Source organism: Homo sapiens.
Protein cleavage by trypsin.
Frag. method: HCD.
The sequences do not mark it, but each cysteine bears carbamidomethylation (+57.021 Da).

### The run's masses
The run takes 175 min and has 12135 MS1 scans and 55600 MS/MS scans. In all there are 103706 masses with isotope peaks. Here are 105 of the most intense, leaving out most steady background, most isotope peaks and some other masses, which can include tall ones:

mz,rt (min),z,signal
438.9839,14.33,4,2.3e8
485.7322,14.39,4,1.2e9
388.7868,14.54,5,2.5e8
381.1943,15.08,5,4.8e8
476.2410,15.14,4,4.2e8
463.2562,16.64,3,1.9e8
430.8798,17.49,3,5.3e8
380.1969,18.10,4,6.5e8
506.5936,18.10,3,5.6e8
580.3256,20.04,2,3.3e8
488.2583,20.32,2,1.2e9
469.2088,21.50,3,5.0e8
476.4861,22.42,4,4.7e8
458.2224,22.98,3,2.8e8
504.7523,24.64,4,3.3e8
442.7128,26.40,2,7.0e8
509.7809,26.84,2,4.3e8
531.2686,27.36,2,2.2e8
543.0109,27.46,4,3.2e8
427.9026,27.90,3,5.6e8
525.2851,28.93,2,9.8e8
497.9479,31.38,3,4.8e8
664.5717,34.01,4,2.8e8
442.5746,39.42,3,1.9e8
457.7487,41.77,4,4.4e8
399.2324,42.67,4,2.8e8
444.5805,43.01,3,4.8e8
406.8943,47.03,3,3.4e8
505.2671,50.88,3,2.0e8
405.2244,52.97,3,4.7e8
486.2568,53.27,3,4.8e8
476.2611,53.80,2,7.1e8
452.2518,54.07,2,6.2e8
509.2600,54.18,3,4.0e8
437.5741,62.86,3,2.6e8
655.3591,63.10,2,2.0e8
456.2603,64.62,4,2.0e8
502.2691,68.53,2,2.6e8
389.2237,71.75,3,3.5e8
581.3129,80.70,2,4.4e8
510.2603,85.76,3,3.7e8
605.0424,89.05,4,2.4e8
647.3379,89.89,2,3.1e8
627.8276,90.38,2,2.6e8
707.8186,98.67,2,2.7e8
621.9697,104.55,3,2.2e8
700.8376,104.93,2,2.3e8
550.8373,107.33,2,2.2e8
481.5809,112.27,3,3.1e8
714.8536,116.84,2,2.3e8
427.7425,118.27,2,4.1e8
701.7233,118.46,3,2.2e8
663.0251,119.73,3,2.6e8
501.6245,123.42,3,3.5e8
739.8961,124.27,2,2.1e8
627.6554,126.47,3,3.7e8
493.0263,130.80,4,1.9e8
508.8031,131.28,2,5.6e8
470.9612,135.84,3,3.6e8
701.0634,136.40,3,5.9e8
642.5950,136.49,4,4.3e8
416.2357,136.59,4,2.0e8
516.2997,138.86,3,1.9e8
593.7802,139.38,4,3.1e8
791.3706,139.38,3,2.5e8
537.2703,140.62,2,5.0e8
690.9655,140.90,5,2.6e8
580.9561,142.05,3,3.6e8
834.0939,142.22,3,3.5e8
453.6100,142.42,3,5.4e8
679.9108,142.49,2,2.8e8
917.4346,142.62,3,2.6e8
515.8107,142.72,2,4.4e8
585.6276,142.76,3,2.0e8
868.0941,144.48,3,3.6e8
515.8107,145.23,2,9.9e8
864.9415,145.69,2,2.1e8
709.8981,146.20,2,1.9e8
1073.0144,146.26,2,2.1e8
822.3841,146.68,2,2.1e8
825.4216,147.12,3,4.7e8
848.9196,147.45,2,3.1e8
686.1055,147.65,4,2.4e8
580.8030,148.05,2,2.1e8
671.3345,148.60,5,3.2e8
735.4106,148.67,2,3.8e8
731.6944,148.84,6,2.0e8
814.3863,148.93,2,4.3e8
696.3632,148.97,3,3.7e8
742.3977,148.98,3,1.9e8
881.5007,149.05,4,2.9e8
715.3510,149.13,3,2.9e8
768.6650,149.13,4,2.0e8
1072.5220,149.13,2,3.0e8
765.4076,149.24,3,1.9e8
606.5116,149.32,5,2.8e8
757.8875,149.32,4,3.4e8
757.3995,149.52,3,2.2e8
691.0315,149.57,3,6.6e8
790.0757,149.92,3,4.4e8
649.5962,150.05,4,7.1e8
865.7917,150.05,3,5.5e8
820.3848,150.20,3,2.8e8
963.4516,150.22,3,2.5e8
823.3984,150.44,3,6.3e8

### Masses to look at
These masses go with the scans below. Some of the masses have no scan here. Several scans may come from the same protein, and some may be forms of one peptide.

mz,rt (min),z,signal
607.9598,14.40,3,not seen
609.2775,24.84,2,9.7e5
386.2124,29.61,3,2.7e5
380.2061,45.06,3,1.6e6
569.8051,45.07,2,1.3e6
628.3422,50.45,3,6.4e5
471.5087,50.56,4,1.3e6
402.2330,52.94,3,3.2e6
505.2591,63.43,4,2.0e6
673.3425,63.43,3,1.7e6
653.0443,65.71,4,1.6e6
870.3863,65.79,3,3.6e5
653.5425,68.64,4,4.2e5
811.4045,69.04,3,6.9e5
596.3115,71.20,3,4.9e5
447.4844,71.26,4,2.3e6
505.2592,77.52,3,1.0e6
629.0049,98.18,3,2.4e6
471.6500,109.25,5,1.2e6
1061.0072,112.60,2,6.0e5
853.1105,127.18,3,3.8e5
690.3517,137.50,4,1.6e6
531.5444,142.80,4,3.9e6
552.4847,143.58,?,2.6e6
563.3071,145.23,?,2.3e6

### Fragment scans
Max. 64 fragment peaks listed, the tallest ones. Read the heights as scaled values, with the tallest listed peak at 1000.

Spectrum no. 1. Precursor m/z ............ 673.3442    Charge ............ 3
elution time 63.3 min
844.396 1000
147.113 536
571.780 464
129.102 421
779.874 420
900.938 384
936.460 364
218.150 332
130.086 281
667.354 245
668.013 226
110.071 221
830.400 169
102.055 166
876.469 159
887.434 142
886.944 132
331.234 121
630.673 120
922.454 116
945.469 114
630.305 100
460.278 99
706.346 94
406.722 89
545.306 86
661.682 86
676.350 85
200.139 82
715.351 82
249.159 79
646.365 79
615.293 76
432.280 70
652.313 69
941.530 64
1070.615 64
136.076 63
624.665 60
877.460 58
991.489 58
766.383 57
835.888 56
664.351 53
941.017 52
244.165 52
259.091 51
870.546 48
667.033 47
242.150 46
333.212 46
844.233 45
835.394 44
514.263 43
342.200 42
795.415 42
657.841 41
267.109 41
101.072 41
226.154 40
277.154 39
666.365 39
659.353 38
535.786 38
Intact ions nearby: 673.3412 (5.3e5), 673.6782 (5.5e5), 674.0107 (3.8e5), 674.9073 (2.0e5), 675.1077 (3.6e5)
Candidate: RRQLEESQDSLSEELAK
Certainty: confident, 99%
Protein: Kinesin heavy chain isoform 5C (KIF5C, O60282)
Fragment assignments: 101.072 Imm-Q | 102.055 Imm-E | 129.102 y1-H2O | 130.086 y1-NH3 | 147.113 y1 | 200.139 y2-H2O | 218.150 y2 | 242.150 int. QL | 259.091 int. EE | 331.234 y3 | 342.200 b5²⁺ | 406.722 b6²⁺ | 460.278 y4 | 514.263 b8²⁺ | 571.780 b9²⁺ | 615.293 b10²⁺ | 666.365 b5-NH3 | 676.350 y6 | 706.346 b12-H2O²⁺ | 715.351 b12²⁺ | 779.874 b13²⁺ | 795.415 b6-NH3 | 835.394 b14-H2O²⁺ | 835.888 b14-NH3²⁺ | 844.396 b14²⁺ | 876.469 y8 | 900.938 b15²⁺ | 922.454 y16-H2O²⁺ | 936.460 b16²⁺ | 991.489 y9

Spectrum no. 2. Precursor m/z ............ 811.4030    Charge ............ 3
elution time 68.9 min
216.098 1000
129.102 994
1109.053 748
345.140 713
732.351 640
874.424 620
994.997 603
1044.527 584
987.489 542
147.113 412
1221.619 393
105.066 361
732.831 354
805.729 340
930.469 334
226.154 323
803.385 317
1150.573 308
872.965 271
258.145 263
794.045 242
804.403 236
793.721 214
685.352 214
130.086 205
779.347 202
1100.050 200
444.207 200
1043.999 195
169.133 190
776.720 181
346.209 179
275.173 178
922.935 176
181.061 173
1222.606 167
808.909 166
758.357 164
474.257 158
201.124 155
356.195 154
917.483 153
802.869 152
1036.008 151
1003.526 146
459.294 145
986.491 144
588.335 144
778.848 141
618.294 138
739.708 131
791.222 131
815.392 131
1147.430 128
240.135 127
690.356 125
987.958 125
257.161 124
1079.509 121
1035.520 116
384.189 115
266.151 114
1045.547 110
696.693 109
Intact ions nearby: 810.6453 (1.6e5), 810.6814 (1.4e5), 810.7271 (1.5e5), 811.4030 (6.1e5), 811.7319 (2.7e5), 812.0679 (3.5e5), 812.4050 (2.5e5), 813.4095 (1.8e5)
Candidate: SQEVEDKTRANEQLTDELAQK
Certainty: confident, 99%
Protein: Kinesin heavy chain isoform 5C (KIF5C, O60282)
Fragment assignments: 129.102 y1-H2O | 130.086 y1-NH3 | 147.113 y1 | 216.098 b2 | 257.161 y2-H2O | 258.145 y2-NH3 | 275.173 y2 | 345.140 b3 | 346.209 y3 | 444.207 b4 | 459.294 y4 | 588.335 y5 | 685.352 y6-H2O | 696.693 y18³⁺ | 739.708 y19³⁺ | 758.357 b13²⁺ | 804.403 y7 | 805.729 prec-NH3³⁺ | 808.909 y14²⁺ | 872.965 y15²⁺ | 917.483 y8 | 922.935 b16²⁺ | 930.469 y16²⁺ | 986.491 y17-NH3²⁺ | 994.997 y17²⁺ | 1035.520 y18-H2O²⁺ | 1036.008 y18-NH3²⁺ | 1043.999 b18²⁺ | 1044.527 y18²⁺ | 1045.547 y9 | 1079.509 b19²⁺ | 1100.050 y19-H2O²⁺ | 1109.053 y19²⁺

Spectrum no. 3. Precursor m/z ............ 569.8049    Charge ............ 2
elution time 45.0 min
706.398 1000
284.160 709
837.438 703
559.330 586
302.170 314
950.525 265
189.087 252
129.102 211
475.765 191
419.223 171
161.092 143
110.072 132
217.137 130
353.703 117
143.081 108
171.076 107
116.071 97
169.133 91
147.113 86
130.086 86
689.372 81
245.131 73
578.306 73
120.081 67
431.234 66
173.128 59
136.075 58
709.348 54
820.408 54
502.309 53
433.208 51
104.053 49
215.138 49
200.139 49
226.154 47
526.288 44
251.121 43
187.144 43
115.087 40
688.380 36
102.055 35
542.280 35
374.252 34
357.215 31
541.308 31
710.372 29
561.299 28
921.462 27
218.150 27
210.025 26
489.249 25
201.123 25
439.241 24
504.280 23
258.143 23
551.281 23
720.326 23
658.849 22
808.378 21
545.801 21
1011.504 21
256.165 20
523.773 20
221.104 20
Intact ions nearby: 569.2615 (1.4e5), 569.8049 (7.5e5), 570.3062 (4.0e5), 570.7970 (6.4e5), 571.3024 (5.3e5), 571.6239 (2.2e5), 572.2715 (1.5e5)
Candidate: STLMFGQRAK
Certainty: confident, 99%
Protein: Kinesin heavy chain isoform 5C (KIF5C, O60282) (or a close relative)
Fragment assignments: 104.053 Imm-M | 120.081 Imm-F | 129.102 y1-H2O | 130.086 y1-NH3 | 147.113 y1 | 161.092 a2 | 171.076 b2-H2O | 187.144 int. TL-CO | 189.087 b2 | 200.139 y2-H2O | 201.123 y2-NH3 | 215.138 int. TL | 217.137 int. LM-CO | 218.150 y2 | 245.131 int. LM | 284.160 b3-H2O | 302.170 b3 | 353.703 y6²⁺ | 374.252 y3 | 419.223 y7²⁺ | 433.208 b4 | 475.765 y8²⁺ | 502.309 y4 | 526.288 y9²⁺ | 559.330 y5 | 689.372 y6-NH3 | 706.398 y6 | 820.408 y7-NH3 | 837.438 y7 | 921.462 b8 | 950.525 y8

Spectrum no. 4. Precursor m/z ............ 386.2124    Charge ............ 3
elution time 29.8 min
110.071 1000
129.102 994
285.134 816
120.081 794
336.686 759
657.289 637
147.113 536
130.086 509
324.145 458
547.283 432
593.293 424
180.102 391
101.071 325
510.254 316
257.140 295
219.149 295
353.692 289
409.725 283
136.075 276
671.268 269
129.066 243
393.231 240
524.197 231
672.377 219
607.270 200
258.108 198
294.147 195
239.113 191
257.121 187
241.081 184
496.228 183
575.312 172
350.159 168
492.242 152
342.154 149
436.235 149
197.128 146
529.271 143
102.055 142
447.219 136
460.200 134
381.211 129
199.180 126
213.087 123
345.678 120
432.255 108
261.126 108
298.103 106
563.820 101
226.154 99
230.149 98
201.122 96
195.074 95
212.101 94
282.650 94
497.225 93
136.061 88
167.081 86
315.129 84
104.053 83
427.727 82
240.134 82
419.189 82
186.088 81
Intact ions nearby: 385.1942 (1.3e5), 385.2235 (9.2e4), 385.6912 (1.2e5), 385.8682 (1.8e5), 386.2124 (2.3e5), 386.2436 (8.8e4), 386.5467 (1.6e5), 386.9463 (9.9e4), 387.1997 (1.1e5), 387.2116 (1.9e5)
Candidate: EELLPKEGNK
Certainty: confident, 99%
Protein: Trafficking protein particle complex subunit 10 (TRAPPC10, P48553)
Fragment assignments: 102.055 a1 | 129.102 y1-H2O | 130.086 y1-NH3 | 147.113 y1 | 241.081 b2-H2O | 336.686 y6²⁺ | 393.231 y7²⁺ | 447.219 y4 | 575.312 y5 | 672.377 y6

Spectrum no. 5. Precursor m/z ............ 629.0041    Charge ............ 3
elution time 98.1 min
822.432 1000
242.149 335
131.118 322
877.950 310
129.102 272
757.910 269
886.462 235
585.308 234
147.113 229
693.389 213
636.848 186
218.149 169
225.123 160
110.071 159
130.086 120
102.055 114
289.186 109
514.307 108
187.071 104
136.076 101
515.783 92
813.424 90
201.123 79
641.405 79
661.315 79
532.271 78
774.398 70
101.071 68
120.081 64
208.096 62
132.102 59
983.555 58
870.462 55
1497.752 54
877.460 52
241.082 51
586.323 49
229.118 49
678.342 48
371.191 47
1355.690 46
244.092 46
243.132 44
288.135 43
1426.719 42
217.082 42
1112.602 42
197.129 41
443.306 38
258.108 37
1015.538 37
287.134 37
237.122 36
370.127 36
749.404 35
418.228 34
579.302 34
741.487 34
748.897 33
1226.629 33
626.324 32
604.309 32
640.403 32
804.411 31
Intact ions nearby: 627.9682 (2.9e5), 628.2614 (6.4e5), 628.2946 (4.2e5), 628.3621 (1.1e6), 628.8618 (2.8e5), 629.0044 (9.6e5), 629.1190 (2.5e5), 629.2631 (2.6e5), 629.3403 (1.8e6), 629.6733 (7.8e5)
Candidate: IQEELTRLQIENEAAK
Certainty: confident, 99%
Protein: Kinesin heavy chain isoform 5C (KIF5C, O60282)
Fragment assignments: 101.071 Imm-Q | 102.055 Imm-E | 129.102 y1-H2O | 130.086 y1-NH3 | 147.113 y1 | 201.123 y2-NH3 | 218.149 y2 | 225.123 b2-NH3 | 242.149 b2 | 243.132 int. EL | 244.092 int. EN | 258.108 int. QE | 289.186 y3 | 371.191 b3 | 418.228 y4 | 532.271 y5 | 586.323 y10²⁺ | 636.848 y11²⁺ | 661.315 y6 | 693.389 y12²⁺ | 749.404 y13-NH3²⁺ | 757.910 y13²⁺ | 774.398 y7 | 813.424 y14-H2O²⁺ | 822.432 y14²⁺ | 870.462 b7 | 877.460 y15-H2O²⁺ | 877.950 y15-NH3²⁺ | 886.462 y15²⁺ | 983.555 b8 | 1015.538 y9

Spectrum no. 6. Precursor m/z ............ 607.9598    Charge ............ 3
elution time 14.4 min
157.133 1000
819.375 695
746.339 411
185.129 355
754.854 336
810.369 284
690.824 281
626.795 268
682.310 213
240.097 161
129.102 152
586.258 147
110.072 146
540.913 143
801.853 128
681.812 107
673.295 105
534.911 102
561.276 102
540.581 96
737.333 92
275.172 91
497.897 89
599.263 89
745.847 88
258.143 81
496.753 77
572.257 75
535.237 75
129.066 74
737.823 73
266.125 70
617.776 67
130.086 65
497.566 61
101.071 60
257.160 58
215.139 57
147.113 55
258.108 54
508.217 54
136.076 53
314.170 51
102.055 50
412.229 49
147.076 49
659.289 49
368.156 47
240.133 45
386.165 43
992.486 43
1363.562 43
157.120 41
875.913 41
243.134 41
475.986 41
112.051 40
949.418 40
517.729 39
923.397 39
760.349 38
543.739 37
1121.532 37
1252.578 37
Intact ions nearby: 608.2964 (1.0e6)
Candidate: ALEQQMESHREAHQK
Certainty: confident, 99%
Protein: Kinesin heavy chain isoform 5C (KIF5C, O60282)
Fragment assignments: 101.071 Imm-Q | 102.055 Imm-E | 110.072 Imm-H | 129.102 y1-H2O | 130.086 y1-NH3 | 147.113 y1 | 157.133 a2 | 185.129 b2 | 215.139 int. LE-CO | 240.097 int. EQ-H2O | 243.134 int. LE | 257.160 y2-H2O | 258.108 int. EQ | 258.143 y2-NH3 | 266.125 int. HQ | 275.172 y2 | 314.170 b3 | 368.156 int. EQQ-H2O | 386.165 int. EQQ | 412.229 y3 | 496.753 y8²⁺ | 561.276 y9²⁺ | 626.795 y10²⁺ | 681.812 y11-H2O²⁺ | 682.310 y11-NH3²⁺ | 690.824 y11²⁺ | 745.847 y12-H2O²⁺ | 746.339 y12-NH3²⁺ | 754.854 y12²⁺ | 810.369 y13-H2O²⁺ | 819.375 y13²⁺ | 875.913 y14²⁺ | 1121.532 y9 | 1252.578 y10

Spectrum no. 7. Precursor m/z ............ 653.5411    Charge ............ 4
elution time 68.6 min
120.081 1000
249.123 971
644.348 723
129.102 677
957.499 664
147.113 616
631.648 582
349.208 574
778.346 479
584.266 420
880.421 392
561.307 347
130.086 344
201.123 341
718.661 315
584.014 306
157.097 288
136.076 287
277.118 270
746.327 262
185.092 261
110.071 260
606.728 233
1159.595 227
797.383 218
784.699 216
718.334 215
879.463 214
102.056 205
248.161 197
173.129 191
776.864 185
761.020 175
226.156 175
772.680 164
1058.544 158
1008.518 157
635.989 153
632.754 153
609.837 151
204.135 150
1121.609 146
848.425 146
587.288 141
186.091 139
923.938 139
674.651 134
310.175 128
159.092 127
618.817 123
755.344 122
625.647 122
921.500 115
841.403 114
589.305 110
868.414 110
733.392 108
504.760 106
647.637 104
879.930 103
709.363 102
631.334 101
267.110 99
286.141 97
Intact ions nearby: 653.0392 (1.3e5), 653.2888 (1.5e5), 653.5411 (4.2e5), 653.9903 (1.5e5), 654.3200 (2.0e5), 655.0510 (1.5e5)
Candidate: FEPSSDEHQGGSN(deam)DIEGINREYK selected as M+2
Certainty: fairly confident, 90%
Protein: Transmembrane protein 132B (TMEM132B, Q14DG7)
Fragment assignments: 102.056 Imm-E | 110.071 Imm-H | 120.081 Imm-F | 129.102 y1-H2O | 130.086 y1-NH3 | 136.076 Imm-Y | 147.113 y1 | 249.123 a2 | 277.118 b2 | 310.175 y2 | 504.760 y8²⁺ | 561.307 y9²⁺ | 584.014 y21⁴⁺ | 584.266 y21⁴⁺ isotope | 618.817 y10²⁺ | 709.363 y5 | 776.864 y14²⁺ | 778.346 y21³⁺ | 879.463 y7 | 1008.518 y8 | 1121.609 y9

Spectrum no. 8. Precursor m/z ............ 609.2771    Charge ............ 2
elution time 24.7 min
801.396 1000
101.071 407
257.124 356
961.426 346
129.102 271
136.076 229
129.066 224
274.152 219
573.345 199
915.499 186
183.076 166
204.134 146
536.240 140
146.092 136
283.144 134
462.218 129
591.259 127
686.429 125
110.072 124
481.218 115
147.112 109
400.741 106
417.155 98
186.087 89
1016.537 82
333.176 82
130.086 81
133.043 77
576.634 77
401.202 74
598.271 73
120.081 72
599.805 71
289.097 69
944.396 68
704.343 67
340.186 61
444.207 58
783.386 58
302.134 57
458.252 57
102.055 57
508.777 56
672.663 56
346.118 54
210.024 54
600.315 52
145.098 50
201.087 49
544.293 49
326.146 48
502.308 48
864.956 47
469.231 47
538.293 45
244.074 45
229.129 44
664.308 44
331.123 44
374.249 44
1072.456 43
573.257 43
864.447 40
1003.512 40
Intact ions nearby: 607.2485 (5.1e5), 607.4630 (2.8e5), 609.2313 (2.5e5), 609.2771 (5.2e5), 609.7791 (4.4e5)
Candidate: AGQCPLEEEGK
Certainty: confident, 99%
Protein: Transmembrane protein 132B (TMEM132B, Q14DG7)
Fragment assignments: 101.071 a2 | 102.055 Imm-E | 129.066 b2 | 129.102 y1-H2O | 130.086 y1-NH3 | 133.043 Imm-C(cam) | 147.112 y1 | 186.087 int. GQ | 204.134 y2 | 229.129 a3 | 257.124 b3 | 289.097 int. QC | 333.176 y3 | 340.186 int. PLE | 346.118 int. GQC | 401.202 y7²⁺ | 417.155 b4 | 444.207 y4-H2O | 462.218 y4 | 469.231 int. PLEE | 481.218 y8²⁺ | 536.240 y9-H2O²⁺ | 591.259 y5 | 598.271 int. PLEEE | 704.343 y6 | 783.386 y7-H2O | 801.396 y7 | 944.396 y8-NH3 | 961.426 y8 | 1072.456 y9-NH3

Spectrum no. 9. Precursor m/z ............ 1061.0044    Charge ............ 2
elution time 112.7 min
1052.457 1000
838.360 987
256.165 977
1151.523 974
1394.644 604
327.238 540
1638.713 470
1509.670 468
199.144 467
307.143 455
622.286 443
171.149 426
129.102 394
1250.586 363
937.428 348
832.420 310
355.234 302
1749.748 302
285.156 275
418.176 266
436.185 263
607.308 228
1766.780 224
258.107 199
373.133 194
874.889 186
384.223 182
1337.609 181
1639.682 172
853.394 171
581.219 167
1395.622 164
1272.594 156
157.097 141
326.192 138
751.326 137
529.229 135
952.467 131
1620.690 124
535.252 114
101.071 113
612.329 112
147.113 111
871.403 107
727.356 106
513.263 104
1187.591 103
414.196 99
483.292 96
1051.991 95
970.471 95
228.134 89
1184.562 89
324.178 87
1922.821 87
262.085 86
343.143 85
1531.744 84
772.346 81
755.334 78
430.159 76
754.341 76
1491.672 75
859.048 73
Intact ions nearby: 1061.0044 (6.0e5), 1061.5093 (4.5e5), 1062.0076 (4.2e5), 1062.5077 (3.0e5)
Candidate: VVGVQEDGSVVDVSESVECK
Certainty: confident, 99%
Protein: Transmembrane protein 132B (TMEM132B, Q14DG7)
Fragment assignments: 101.071 Imm-Q | 129.102 y1-H2O | 147.113 y1 | 157.097 int. VG | 171.149 a2 | 199.144 b2 | 228.134 int. VQ | 256.165 b3 | 258.107 int. QE | 285.156 int. GVQ | 307.143 y2 | 327.238 a4 | 355.234 b4 | 373.133 int. QED | 384.223 int. VGVQ | 414.196 int. GVQE | 418.176 y3-H2O | 430.159 int. QEDG | 436.185 y3 | 483.292 b5 | 535.252 y4 | 612.329 b6 | 622.286 y5 | 727.356 b7 | 751.326 y6 | 755.334 y14²⁺ | 838.360 y7 | 853.394 b9-H2O | 871.403 b9 | 874.889 y16-H2O²⁺ | 937.428 y8 | 952.467 b10-H2O | 970.471 b10 | 1051.991 prec-H2O²⁺ | 1052.457 y9 | 1151.523 y10 | 1184.562 b12 | 1250.586 y11 | 1337.609 y12 | 1394.644 y13 | 1491.672 y14-H2O | 1509.670 y14 | 1620.690 y15-H2O | 1638.713 y15 | 1749.748 y16-NH3 | 1766.780 y16

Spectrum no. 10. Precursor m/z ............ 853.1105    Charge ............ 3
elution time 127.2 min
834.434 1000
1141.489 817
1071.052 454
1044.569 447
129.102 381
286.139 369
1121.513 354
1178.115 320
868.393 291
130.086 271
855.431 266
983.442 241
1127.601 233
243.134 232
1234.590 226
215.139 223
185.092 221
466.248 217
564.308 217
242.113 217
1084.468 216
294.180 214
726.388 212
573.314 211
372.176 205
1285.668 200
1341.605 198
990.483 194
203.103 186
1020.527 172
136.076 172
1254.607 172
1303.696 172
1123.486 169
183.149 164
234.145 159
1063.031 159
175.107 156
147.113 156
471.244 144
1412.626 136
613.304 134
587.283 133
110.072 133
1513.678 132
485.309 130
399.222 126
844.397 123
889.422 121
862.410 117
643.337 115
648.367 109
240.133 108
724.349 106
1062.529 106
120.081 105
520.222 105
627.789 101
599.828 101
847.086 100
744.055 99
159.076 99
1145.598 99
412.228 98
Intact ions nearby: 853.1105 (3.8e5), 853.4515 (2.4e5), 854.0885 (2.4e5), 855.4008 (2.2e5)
Candidate: TTTLTTTQRELSQLQELSNHQK
Certainty: fairly confident, 90%
Protein: Kinesin heavy chain isoform 5C (KIF5C, O60282)
Fragment assignments: 110.072 Imm-H | 129.102 y1-H2O | 130.086 y1-NH3 | 147.113 y1 | 175.107 a2 | 185.092 b2-H2O | 203.103 b2 | 286.139 b3-H2O | 399.222 b4-H2O | 412.228 y3 | 613.304 y5 | 726.388 y6 | 855.431 y7 | 1020.527 y17²⁺ | 1062.529 y18-NH3²⁺ | 1063.031 y18-NH3²⁺ isotope | 1071.052 y18²⁺ | 1127.601 y19²⁺ | 1178.115 y20²⁺

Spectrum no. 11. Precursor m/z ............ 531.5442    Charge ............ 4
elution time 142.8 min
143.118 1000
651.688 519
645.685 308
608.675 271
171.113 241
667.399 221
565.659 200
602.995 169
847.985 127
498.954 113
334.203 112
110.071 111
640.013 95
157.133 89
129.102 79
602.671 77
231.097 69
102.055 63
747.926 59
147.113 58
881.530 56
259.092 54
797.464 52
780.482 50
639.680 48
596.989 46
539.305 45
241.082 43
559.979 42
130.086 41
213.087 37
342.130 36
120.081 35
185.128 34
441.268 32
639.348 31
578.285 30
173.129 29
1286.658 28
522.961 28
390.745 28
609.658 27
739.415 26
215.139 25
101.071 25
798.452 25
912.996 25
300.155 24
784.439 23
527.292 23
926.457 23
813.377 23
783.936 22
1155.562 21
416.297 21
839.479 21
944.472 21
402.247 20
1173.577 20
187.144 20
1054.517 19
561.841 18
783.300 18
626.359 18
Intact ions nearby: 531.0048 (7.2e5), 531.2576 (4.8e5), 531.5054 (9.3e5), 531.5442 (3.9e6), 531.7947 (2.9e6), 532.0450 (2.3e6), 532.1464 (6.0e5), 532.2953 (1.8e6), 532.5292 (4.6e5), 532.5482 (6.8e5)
Candidate: GLEETVSRELQTLHNLRK
Certainty: confident, 99%
Protein: Kinesin heavy chain isoform 5C (KIF5C, O60282)
Fragment assignments: 101.071 Imm-Q | 102.055 Imm-E | 110.071 Imm-H | 129.102 y1-H2O | 130.086 y1-NH3 | 143.118 a2 | 147.113 y1 | 171.113 b2 | 187.144 int. TL-CO | 213.087 int. ET-H2O | 215.139 int. TL | 231.097 int. ET | 241.082 int. EE-H2O | 259.092 int. EE | 300.155 b3 | 334.203 y5²⁺ | 390.745 y6²⁺ | 416.297 y3 | 441.268 y7²⁺ | 498.954 y12³⁺ | 527.292 prec-NH3⁴⁺ | 561.841 y9²⁺ | 565.659 y14³⁺ | 608.675 y15³⁺ | 626.359 y10²⁺ | 651.688 y16³⁺ | 667.399 y5 | 739.415 y12-NH3²⁺ | 747.926 y12²⁺ | 780.482 y6 | 797.464 y13²⁺ | 839.479 y14-NH3²⁺ | 847.985 y14²⁺ | 881.530 y7

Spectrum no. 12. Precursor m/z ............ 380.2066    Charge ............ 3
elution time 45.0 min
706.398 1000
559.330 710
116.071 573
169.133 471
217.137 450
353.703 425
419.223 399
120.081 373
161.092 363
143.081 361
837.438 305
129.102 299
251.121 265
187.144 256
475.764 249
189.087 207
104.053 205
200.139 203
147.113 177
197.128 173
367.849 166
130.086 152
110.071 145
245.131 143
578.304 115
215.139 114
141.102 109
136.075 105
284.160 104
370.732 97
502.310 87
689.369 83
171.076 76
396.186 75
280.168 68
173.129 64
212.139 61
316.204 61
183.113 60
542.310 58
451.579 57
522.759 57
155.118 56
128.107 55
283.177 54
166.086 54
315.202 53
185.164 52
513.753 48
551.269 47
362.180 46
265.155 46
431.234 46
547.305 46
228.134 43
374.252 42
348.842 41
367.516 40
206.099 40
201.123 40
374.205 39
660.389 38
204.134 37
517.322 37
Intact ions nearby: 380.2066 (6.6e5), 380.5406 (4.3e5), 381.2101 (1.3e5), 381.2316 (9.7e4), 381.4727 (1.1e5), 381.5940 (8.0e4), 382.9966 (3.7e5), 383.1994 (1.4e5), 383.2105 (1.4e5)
Same neutral mass as scan 3, at another charge and at about the same time. Recurring here: scan 3's y3, y4, y5, y6, y6²⁺, y7, y7²⁺ and y8²⁺.
Candidate: STLMFGQRAK
Certainty: confident, 99%
Protein: Kinesin heavy chain isoform 5C (KIF5C, O60282) (or a close relative)
Fragment assignments: 104.053 Imm-M | 120.081 Imm-F | 129.102 y1-H2O | 130.086 y1-NH3 | 147.113 y1 | 161.092 a2 | 171.076 b2-H2O | 187.144 int. TL-CO | 189.087 b2 | 197.128 int. TL-H2O | 200.139 y2-H2O | 201.123 y2-NH3 | 215.139 int. TL | 217.137 int. LM-CO | 245.131 int. LM | 280.168 y5²⁺ | 284.160 b3-H2O | 353.703 y6²⁺ | 374.205 prec-H2O³⁺ | 374.252 y3 | 419.223 y7²⁺ | 475.764 y8²⁺ | 502.310 y4 | 559.330 y5 | 689.369 y6-NH3 | 706.398 y6 | 837.438 y7

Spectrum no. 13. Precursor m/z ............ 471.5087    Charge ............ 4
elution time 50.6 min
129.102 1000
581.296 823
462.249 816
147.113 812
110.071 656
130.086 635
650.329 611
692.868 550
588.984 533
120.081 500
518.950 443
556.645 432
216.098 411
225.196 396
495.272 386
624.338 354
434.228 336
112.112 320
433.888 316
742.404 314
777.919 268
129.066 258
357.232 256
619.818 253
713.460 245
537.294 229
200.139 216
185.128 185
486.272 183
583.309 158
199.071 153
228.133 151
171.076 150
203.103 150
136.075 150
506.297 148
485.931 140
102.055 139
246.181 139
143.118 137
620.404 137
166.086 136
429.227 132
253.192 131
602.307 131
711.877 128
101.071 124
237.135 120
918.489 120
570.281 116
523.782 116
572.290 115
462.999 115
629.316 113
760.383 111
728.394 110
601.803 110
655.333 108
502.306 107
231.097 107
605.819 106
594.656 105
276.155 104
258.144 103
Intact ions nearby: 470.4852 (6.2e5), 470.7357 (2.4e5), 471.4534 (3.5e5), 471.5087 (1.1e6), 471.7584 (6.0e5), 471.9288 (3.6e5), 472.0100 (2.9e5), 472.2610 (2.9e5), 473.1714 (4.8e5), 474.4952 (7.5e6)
Candidate: TNLAVHEDKNRVPYVK
Certainty: confident, 99%
Protein: Kinesin heavy chain isoform 5C (KIF5C, O60282)
Fragment assignments: 102.055 Imm-E | 110.071 Imm-H | 129.102 y1-H2O | 130.086 y1-NH3 | 136.075 Imm-Y | 147.113 y1 | 185.128 int. LA | 199.071 b2-NH3 | 200.139 int. NL-CO | 216.098 b2 | 228.133 int. NL | 237.135 int. VH | 246.181 y2 | 462.249 y11³⁺ | 495.272 y12³⁺ | 502.306 y8²⁺ | 506.297 y4 | 518.950 y13³⁺ | 556.645 y14³⁺ | 594.656 y15³⁺ | 624.338 y10²⁺ | 692.868 y11²⁺ | 742.404 y12²⁺ | 777.919 y13²⁺

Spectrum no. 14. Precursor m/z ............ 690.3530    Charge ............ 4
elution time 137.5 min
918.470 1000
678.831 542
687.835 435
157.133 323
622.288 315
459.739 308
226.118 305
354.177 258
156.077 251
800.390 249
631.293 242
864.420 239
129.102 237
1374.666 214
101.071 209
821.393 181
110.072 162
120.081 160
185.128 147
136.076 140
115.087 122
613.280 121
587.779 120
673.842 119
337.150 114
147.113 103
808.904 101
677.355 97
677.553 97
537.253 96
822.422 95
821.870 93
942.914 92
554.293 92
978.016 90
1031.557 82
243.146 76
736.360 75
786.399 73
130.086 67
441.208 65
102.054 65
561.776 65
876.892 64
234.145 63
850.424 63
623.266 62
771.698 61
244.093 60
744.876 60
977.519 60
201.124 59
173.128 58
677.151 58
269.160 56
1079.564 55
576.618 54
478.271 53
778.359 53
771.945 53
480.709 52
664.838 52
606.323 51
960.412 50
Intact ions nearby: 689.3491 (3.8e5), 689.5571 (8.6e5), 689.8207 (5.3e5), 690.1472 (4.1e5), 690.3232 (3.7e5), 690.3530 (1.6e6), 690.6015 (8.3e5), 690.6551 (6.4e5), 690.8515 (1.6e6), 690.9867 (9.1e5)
Candidate: SEESRFSHLTSLPQQLPSQQLMSK
Certainty: confident, 99%
Protein: La-related protein 1 (LARP1, Q6PKG0)
Fragment assignments: 101.071 Imm-Q | 102.054 Imm-E | 110.072 Imm-H | 120.081 Imm-F | 129.102 y1-H2O | 130.086 y1-NH3 | 147.113 y1 | 173.128 int. SL-CO | 201.124 int. SL | 226.118 int. PQ | 234.145 y2 | 354.177 int. PQQ | 441.208 int. PSQQ | 459.739 y8²⁺ | 478.271 y4 | 480.709 b8²⁺ | 537.253 b9²⁺ | 554.293 int. PSQQL | 576.618 b15³⁺ | 587.779 b10²⁺ | 606.323 y5 | 622.288 b11-H2O²⁺ | 631.293 b11²⁺ | 678.831 b12-H2O²⁺ | 687.835 b12²⁺ | 736.360 b13²⁺ | 800.390 b14²⁺ | 864.420 b15²⁺ | 918.470 y8 | 960.412 b8 | 1031.557 y9 | 1374.666 b12

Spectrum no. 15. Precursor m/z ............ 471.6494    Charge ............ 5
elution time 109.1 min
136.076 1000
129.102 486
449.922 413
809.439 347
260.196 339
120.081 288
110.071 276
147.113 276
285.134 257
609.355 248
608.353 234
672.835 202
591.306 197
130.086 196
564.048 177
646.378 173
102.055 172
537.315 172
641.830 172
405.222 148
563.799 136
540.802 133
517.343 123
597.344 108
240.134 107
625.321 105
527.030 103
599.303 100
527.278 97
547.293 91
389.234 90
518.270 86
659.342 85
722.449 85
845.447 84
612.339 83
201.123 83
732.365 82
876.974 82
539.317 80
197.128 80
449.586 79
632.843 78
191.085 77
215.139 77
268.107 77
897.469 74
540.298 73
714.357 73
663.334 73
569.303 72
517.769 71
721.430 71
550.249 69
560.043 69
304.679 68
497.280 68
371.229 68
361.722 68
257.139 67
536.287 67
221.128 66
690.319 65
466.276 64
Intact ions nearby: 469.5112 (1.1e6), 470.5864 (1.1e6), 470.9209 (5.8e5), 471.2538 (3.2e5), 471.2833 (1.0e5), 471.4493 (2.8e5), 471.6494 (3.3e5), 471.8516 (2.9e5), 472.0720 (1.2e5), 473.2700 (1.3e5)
Candidate: TFHSQLLRPSDYVYEKEIK selected as M+1
Certainty: confident, 99%
Protein: Transmembrane protein 132B (TMEM132B, Q14DG7)
Fragment assignments: 102.055 Imm-E | 110.071 Imm-H | 120.081 Imm-F | 129.102 y1-H2O | 130.086 y1-NH3 | 136.076 Imm-Y | 147.113 y1 | 221.128 a2 | 257.139 int. FH-CO | 260.196 y2 | 285.134 int. FH | 371.229 y3-H2O | 389.234 y3 | 405.222 y6²⁺ | 517.343 y4 | 527.278 y8-H2O²⁺ | 536.287 y8²⁺ | 540.802 b9²⁺ | 547.293 y13³⁺ | 550.249 int. YEKE | 641.830 b11²⁺ | 646.378 y5 | 714.357 b6 | 809.439 y6 | 876.974 y14²⁺

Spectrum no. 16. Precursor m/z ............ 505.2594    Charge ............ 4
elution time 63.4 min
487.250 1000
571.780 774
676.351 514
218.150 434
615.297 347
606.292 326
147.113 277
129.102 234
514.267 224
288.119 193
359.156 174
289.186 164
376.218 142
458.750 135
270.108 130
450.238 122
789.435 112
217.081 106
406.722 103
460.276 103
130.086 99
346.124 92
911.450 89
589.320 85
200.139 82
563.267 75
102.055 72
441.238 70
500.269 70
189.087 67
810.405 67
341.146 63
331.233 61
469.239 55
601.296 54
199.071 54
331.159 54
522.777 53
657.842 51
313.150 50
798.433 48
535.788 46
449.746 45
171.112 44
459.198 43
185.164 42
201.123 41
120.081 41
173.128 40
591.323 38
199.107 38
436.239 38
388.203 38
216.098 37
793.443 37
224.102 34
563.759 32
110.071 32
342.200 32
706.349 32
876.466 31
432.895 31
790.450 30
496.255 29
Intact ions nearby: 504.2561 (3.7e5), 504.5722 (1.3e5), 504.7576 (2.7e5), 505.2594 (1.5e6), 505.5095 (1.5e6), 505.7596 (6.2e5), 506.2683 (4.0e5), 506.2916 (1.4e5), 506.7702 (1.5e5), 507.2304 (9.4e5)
The same neutral mass as scan 1, in a different charge state and at about the same time. The peaks in common include that scan's b9²⁺, b10²⁺, y1, y2, y3, y4, y6 and y8.
Candidate: RRQLEESQDSLSEELAK
Certainty: confident, 99%
Protein: Kinesin heavy chain isoform 5C (KIF5C, O60282)
Fragment assignments: 102.055 Imm-E | 129.102 y1-H2O | 130.086 y1-NH3 | 147.113 y1 | 189.087 int. ES-CO | 199.071 int. ES-H2O | 200.139 y2-H2O | 201.123 y2-NH3 | 216.098 int. SQ | 217.081 int. ES | 218.150 y2 | 331.233 y3 | 342.200 b5²⁺ | 346.124 int. EES | 406.722 b6²⁺ | 441.238 b7-H2O²⁺ | 450.238 b7²⁺ | 460.276 y4 | 487.250 y9-H2O²⁺ | 496.255 y9²⁺ | 514.267 b8²⁺ | 563.267 b14³⁺ | 571.780 b9²⁺ | 589.320 y5 | 606.292 b10-H2O²⁺ | 615.297 b10²⁺ | 676.351 y6 | 706.349 b12-H2O²⁺ | 789.435 y7 | 876.466 y8

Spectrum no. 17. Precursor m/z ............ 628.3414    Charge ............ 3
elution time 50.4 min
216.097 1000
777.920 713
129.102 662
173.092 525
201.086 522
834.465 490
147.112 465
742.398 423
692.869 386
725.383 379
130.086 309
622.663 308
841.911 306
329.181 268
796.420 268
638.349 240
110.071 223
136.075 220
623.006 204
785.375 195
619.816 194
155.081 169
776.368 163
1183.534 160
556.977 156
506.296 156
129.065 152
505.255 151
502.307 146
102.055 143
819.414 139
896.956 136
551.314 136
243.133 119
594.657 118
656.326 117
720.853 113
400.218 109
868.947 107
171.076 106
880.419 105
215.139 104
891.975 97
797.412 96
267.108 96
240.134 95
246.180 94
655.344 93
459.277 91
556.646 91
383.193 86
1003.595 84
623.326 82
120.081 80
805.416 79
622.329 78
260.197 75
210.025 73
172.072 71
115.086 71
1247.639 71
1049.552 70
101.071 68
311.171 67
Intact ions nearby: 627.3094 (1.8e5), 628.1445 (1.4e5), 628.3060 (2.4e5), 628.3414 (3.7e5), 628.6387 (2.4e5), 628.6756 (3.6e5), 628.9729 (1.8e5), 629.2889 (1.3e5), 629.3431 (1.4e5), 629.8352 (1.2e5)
Same neutral mass as scan 13, in a different charge state and at about the same time. The peaks in common include that scan's y2, y4, y8²⁺, y11²⁺, y12²⁺, y13²⁺, y14³⁺ and y15³⁺.
Candidate: TNLAVHEDKNRVPYVK
Certainty: confident, 99%
Protein: Kinesin heavy chain isoform 5C (KIF5C, O60282)
Fragment assignments: 102.055 Imm-E | 110.071 Imm-H | 129.102 y1-H2O | 130.086 y1-NH3 | 136.075 Imm-Y | 147.112 y1 | 216.097 b2 | 246.180 y2 | 267.108 int. HE | 311.171 b3-H2O | 329.181 b3 | 383.193 b7²⁺ | 400.218 b4 | 502.307 y8²⁺ | 506.296 y4 | 556.646 y14³⁺ | 556.977 y14³⁺ isotope | 594.657 y15³⁺ | 622.329 prec-H2O³⁺ | 622.663 prec-NH3³⁺ | 692.869 y11²⁺ | 742.398 y12²⁺ | 777.920 y13²⁺ | 819.414 b14²⁺ | 834.465 y14²⁺ | 868.947 b15²⁺ | 880.419 b8 | 1003.595 y8
Looks chimeric with: AEIEEKGSDGAASSYQLK, charge 3, m/z 628.31; its peaks: 201.086 b2 | 260.197 y2 | 551.314 y4 | 638.349 y5 | 725.383 y6 | 796.420 y7

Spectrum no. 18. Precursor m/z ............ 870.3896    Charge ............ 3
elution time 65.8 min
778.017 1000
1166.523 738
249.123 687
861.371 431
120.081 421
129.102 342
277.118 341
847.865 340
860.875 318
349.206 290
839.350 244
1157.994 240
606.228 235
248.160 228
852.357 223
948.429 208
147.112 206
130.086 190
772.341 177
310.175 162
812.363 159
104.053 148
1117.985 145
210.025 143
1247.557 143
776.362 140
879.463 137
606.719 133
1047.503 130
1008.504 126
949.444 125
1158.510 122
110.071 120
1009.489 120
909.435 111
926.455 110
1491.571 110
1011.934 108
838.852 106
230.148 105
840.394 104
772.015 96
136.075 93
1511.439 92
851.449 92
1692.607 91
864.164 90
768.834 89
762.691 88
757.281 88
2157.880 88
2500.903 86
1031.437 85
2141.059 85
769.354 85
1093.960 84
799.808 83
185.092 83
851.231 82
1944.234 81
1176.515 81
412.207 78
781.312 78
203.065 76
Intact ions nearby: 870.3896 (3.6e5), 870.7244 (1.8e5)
Candidate: FEPSSDEHQGGSNDIEGINREYK selected as M+1
Certainty: fairly confident, 90%
Protein: Transmembrane protein 132B (TMEM132B, Q14DG7)
Fragment assignments: 110.071 Imm-H | 120.081 Imm-F | 129.102 y1-H2O | 130.086 y1-NH3 | 136.075 Imm-Y | 147.112 y1 | 249.123 a2 | 277.118 b2 | 310.175 y2 | 776.362 y14²⁺ | 778.017 y21³⁺ | 840.394 y15²⁺ | 879.463 y7 | 1008.504 y8 | 1117.985 y20²⁺ | 1157.994 y21-NH3²⁺ | 1166.523 y21²⁺

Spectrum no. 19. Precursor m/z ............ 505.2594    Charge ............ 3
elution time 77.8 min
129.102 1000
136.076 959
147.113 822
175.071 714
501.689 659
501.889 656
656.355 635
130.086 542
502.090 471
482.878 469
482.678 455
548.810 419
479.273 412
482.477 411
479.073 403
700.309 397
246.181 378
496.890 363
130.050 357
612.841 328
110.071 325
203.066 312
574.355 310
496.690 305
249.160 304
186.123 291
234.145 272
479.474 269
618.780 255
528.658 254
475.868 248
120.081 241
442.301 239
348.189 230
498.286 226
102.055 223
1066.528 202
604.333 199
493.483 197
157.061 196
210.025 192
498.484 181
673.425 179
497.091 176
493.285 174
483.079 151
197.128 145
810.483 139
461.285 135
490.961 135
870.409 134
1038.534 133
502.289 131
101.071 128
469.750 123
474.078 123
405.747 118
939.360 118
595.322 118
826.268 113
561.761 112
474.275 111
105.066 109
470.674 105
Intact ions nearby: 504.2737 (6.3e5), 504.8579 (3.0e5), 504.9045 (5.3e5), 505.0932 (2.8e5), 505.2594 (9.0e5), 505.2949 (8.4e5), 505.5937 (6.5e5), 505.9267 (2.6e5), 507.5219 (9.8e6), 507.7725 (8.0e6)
Candidate: DSSQTSRFYPVVK
Certainty: confident, 99%
Protein: La-related protein 1 (LARP1, Q6PKG0)
Fragment assignments: 101.071 Imm-Q | 120.081 Imm-F | 129.102 y1-H2O | 130.086 y1-NH3 | 136.076 Imm-Y | 147.113 y1 | 175.071 a2 | 203.066 b2 | 246.181 y2 | 442.301 y4 | 498.286 y8²⁺ | 548.810 y9²⁺ | 612.841 y10²⁺ | 656.355 y11²⁺

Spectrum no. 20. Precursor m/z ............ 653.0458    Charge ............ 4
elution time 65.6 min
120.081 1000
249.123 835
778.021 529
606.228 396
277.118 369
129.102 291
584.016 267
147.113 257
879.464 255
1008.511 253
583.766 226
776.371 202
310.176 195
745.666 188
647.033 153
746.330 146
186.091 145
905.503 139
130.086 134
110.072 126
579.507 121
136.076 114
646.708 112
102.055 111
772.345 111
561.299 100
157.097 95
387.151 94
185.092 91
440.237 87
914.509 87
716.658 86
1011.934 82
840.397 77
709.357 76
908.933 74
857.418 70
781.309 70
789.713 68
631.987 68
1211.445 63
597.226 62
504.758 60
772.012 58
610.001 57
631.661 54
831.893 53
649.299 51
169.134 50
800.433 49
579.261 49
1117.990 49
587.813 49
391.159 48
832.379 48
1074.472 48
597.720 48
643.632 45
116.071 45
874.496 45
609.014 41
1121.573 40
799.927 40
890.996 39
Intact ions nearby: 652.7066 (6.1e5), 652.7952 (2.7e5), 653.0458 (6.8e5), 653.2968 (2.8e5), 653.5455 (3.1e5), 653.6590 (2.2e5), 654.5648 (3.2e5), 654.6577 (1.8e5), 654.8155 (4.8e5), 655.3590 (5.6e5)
Candidate: FEPSSDEHQGGSNDIEGINREYK selected as M+1
Certainty: confident, 99%
Protein: Transmembrane protein 132B (TMEM132B, Q14DG7)
Fragment assignments: 102.055 Imm-E | 110.072 Imm-H | 120.081 Imm-F | 129.102 y1-H2O | 130.086 y1-NH3 | 136.076 Imm-Y | 147.113 y1 | 157.097 int. PS-CO | 185.092 int. PS | 249.123 a2 | 277.118 b2 | 310.176 y2 | 387.151 int. PSSD | 440.237 y7²⁺ | 504.758 y8²⁺ | 561.299 y9²⁺ | 583.766 y21⁴⁺ | 584.016 y21⁴⁺ isotope | 649.299 y17³⁺ | 709.357 y5 | 716.658 y19³⁺ | 745.666 y20³⁺ | 776.371 y14²⁺ | 778.021 y21³⁺ | 831.893 y15-NH3²⁺ | 840.397 y15²⁺ | 879.464 y7 | 908.933 y16²⁺ | 1008.511 y8 | 1074.472 y19²⁺ | 1117.990 y20²⁺

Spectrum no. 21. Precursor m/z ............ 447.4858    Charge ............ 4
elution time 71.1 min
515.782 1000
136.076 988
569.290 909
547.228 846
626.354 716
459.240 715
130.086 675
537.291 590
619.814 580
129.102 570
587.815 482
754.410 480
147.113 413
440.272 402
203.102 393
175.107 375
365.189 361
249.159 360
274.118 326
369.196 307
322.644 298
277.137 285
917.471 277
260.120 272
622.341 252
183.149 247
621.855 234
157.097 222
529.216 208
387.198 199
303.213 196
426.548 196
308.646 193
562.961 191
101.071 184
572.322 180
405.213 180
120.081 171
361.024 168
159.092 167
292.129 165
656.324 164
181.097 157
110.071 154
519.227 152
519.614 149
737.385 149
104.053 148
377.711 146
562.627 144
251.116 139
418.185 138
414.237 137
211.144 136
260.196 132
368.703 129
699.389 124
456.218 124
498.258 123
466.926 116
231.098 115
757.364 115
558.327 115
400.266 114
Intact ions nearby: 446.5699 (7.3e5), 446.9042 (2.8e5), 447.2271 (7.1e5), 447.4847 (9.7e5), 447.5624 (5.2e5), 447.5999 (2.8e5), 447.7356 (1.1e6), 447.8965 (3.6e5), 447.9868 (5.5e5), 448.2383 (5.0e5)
Candidate: TERCPLLYQWHRK
Certainty: confident, 99%
Protein: LanC-like protein 2 (LANCL2, Q9NS86)
Fragment assignments: 101.071 Imm-Q | 110.071 Imm-H | 129.102 y1-H2O | 130.086 y1-NH3 | 136.076 Imm-Y | 147.113 y1 | 159.092 Imm-W | 183.149 int. PL-CO | 203.102 a2 | 211.144 int. PL | 231.098 b2 | 274.118 b4²⁺ | 292.129 int. YQ | 303.213 y2 | 322.644 b5²⁺ | 369.196 y5-NH3²⁺ | 377.711 y5²⁺ | 387.198 b3 | 405.213 int. LYQ | 414.237 y9³⁺ | 440.272 y3 | 459.240 y6²⁺ | 515.782 y7²⁺ | 519.614 y11³⁺ | 529.216 b4-H2O | 547.228 b4 | 562.627 y12³⁺ | 562.961 y12³⁺ isotope | 572.322 y8²⁺ | 626.354 y4 | 737.385 y5-NH3 | 754.410 y5 | 757.364 b6 | 917.471 y6

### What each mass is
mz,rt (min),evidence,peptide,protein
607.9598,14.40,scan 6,ALEQQMESHREAHQK,KIF5C
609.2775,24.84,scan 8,AGQCPLEEEGK,TMEM132B
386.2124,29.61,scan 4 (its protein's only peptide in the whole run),EELLPKEGNK,TRAPPC10 (rests on one peptide)
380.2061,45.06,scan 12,STLMFGQRAK,KIF5C (or a close relative)
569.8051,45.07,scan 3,STLMFGQRAK,KIF5C (or a close relative)
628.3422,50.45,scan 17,TNLAVHEDKNRVPYVK,KIF5C
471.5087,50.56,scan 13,TNLAVHEDKNRVPYVK,KIF5C
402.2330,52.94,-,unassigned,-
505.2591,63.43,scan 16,RRQLEESQDSLSEELAK,KIF5C
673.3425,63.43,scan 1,RRQLEESQDSLSEELAK,KIF5C
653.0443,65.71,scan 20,FEPSSDEHQGGSNDIEGINREYK selected as M+1,TMEM132B
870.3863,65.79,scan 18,FEPSSDEHQGGSNDIEGINREYK selected as M+1,TMEM132B
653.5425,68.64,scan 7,FEPSSDEHQGGSN(deam)DIEGINREYK selected as M+2,TMEM132B
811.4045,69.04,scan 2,SQEVEDKTRANEQLTDELAQK,KIF5C
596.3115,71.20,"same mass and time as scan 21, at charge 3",TERCPLLYQWHRK,LANCL2
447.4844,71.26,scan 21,TERCPLLYQWHRK,LANCL2
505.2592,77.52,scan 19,DSSQTSRFYPVVK,LARP1
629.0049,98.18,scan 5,IQEELTRLQIENEAAK,KIF5C
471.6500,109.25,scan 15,TFHSQLLRPSDYVYEKEIK selected as M+1,TMEM132B
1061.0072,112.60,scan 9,VVGVQEDGSVVDVSESVECK,TMEM132B
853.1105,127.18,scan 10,TTTLTTTQRELSQLQELSNHQK,KIF5C
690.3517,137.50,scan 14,SEESRFSHLTSLPQQLPSQQLMSK,LARP1
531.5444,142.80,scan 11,GLEETVSRELQTLHNLRK,KIF5C
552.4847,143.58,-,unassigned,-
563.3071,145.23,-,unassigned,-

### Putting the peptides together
- Scans 1, 2, 3, 5, 6, 10, 11, 12, 13, 16 and 17: 8 peptides of Kinesin heavy chain isoform 5C (KIF5C, O60282). These scans cover residues 152-167, 316-325, 466-481, 502-544, 654-670, 702-716 and 786-803 of its 957 residues. 1 of the peptides could also come from a close relative.
- Scans 7, 8, 9, 15, 18 and 20: 4 peptides of Transmembrane protein 132B (TMEM132B, Q14DG7). These scans cover residues 227-237, 447-466, 789-811 and 992-1010 of its 1078 residues.
- Scans 14 and 19: 2 peptides of La-related protein 1 (LARP1, Q6PKG0). These scans cover residues 574-597 and 793-805 of its 1096 residues.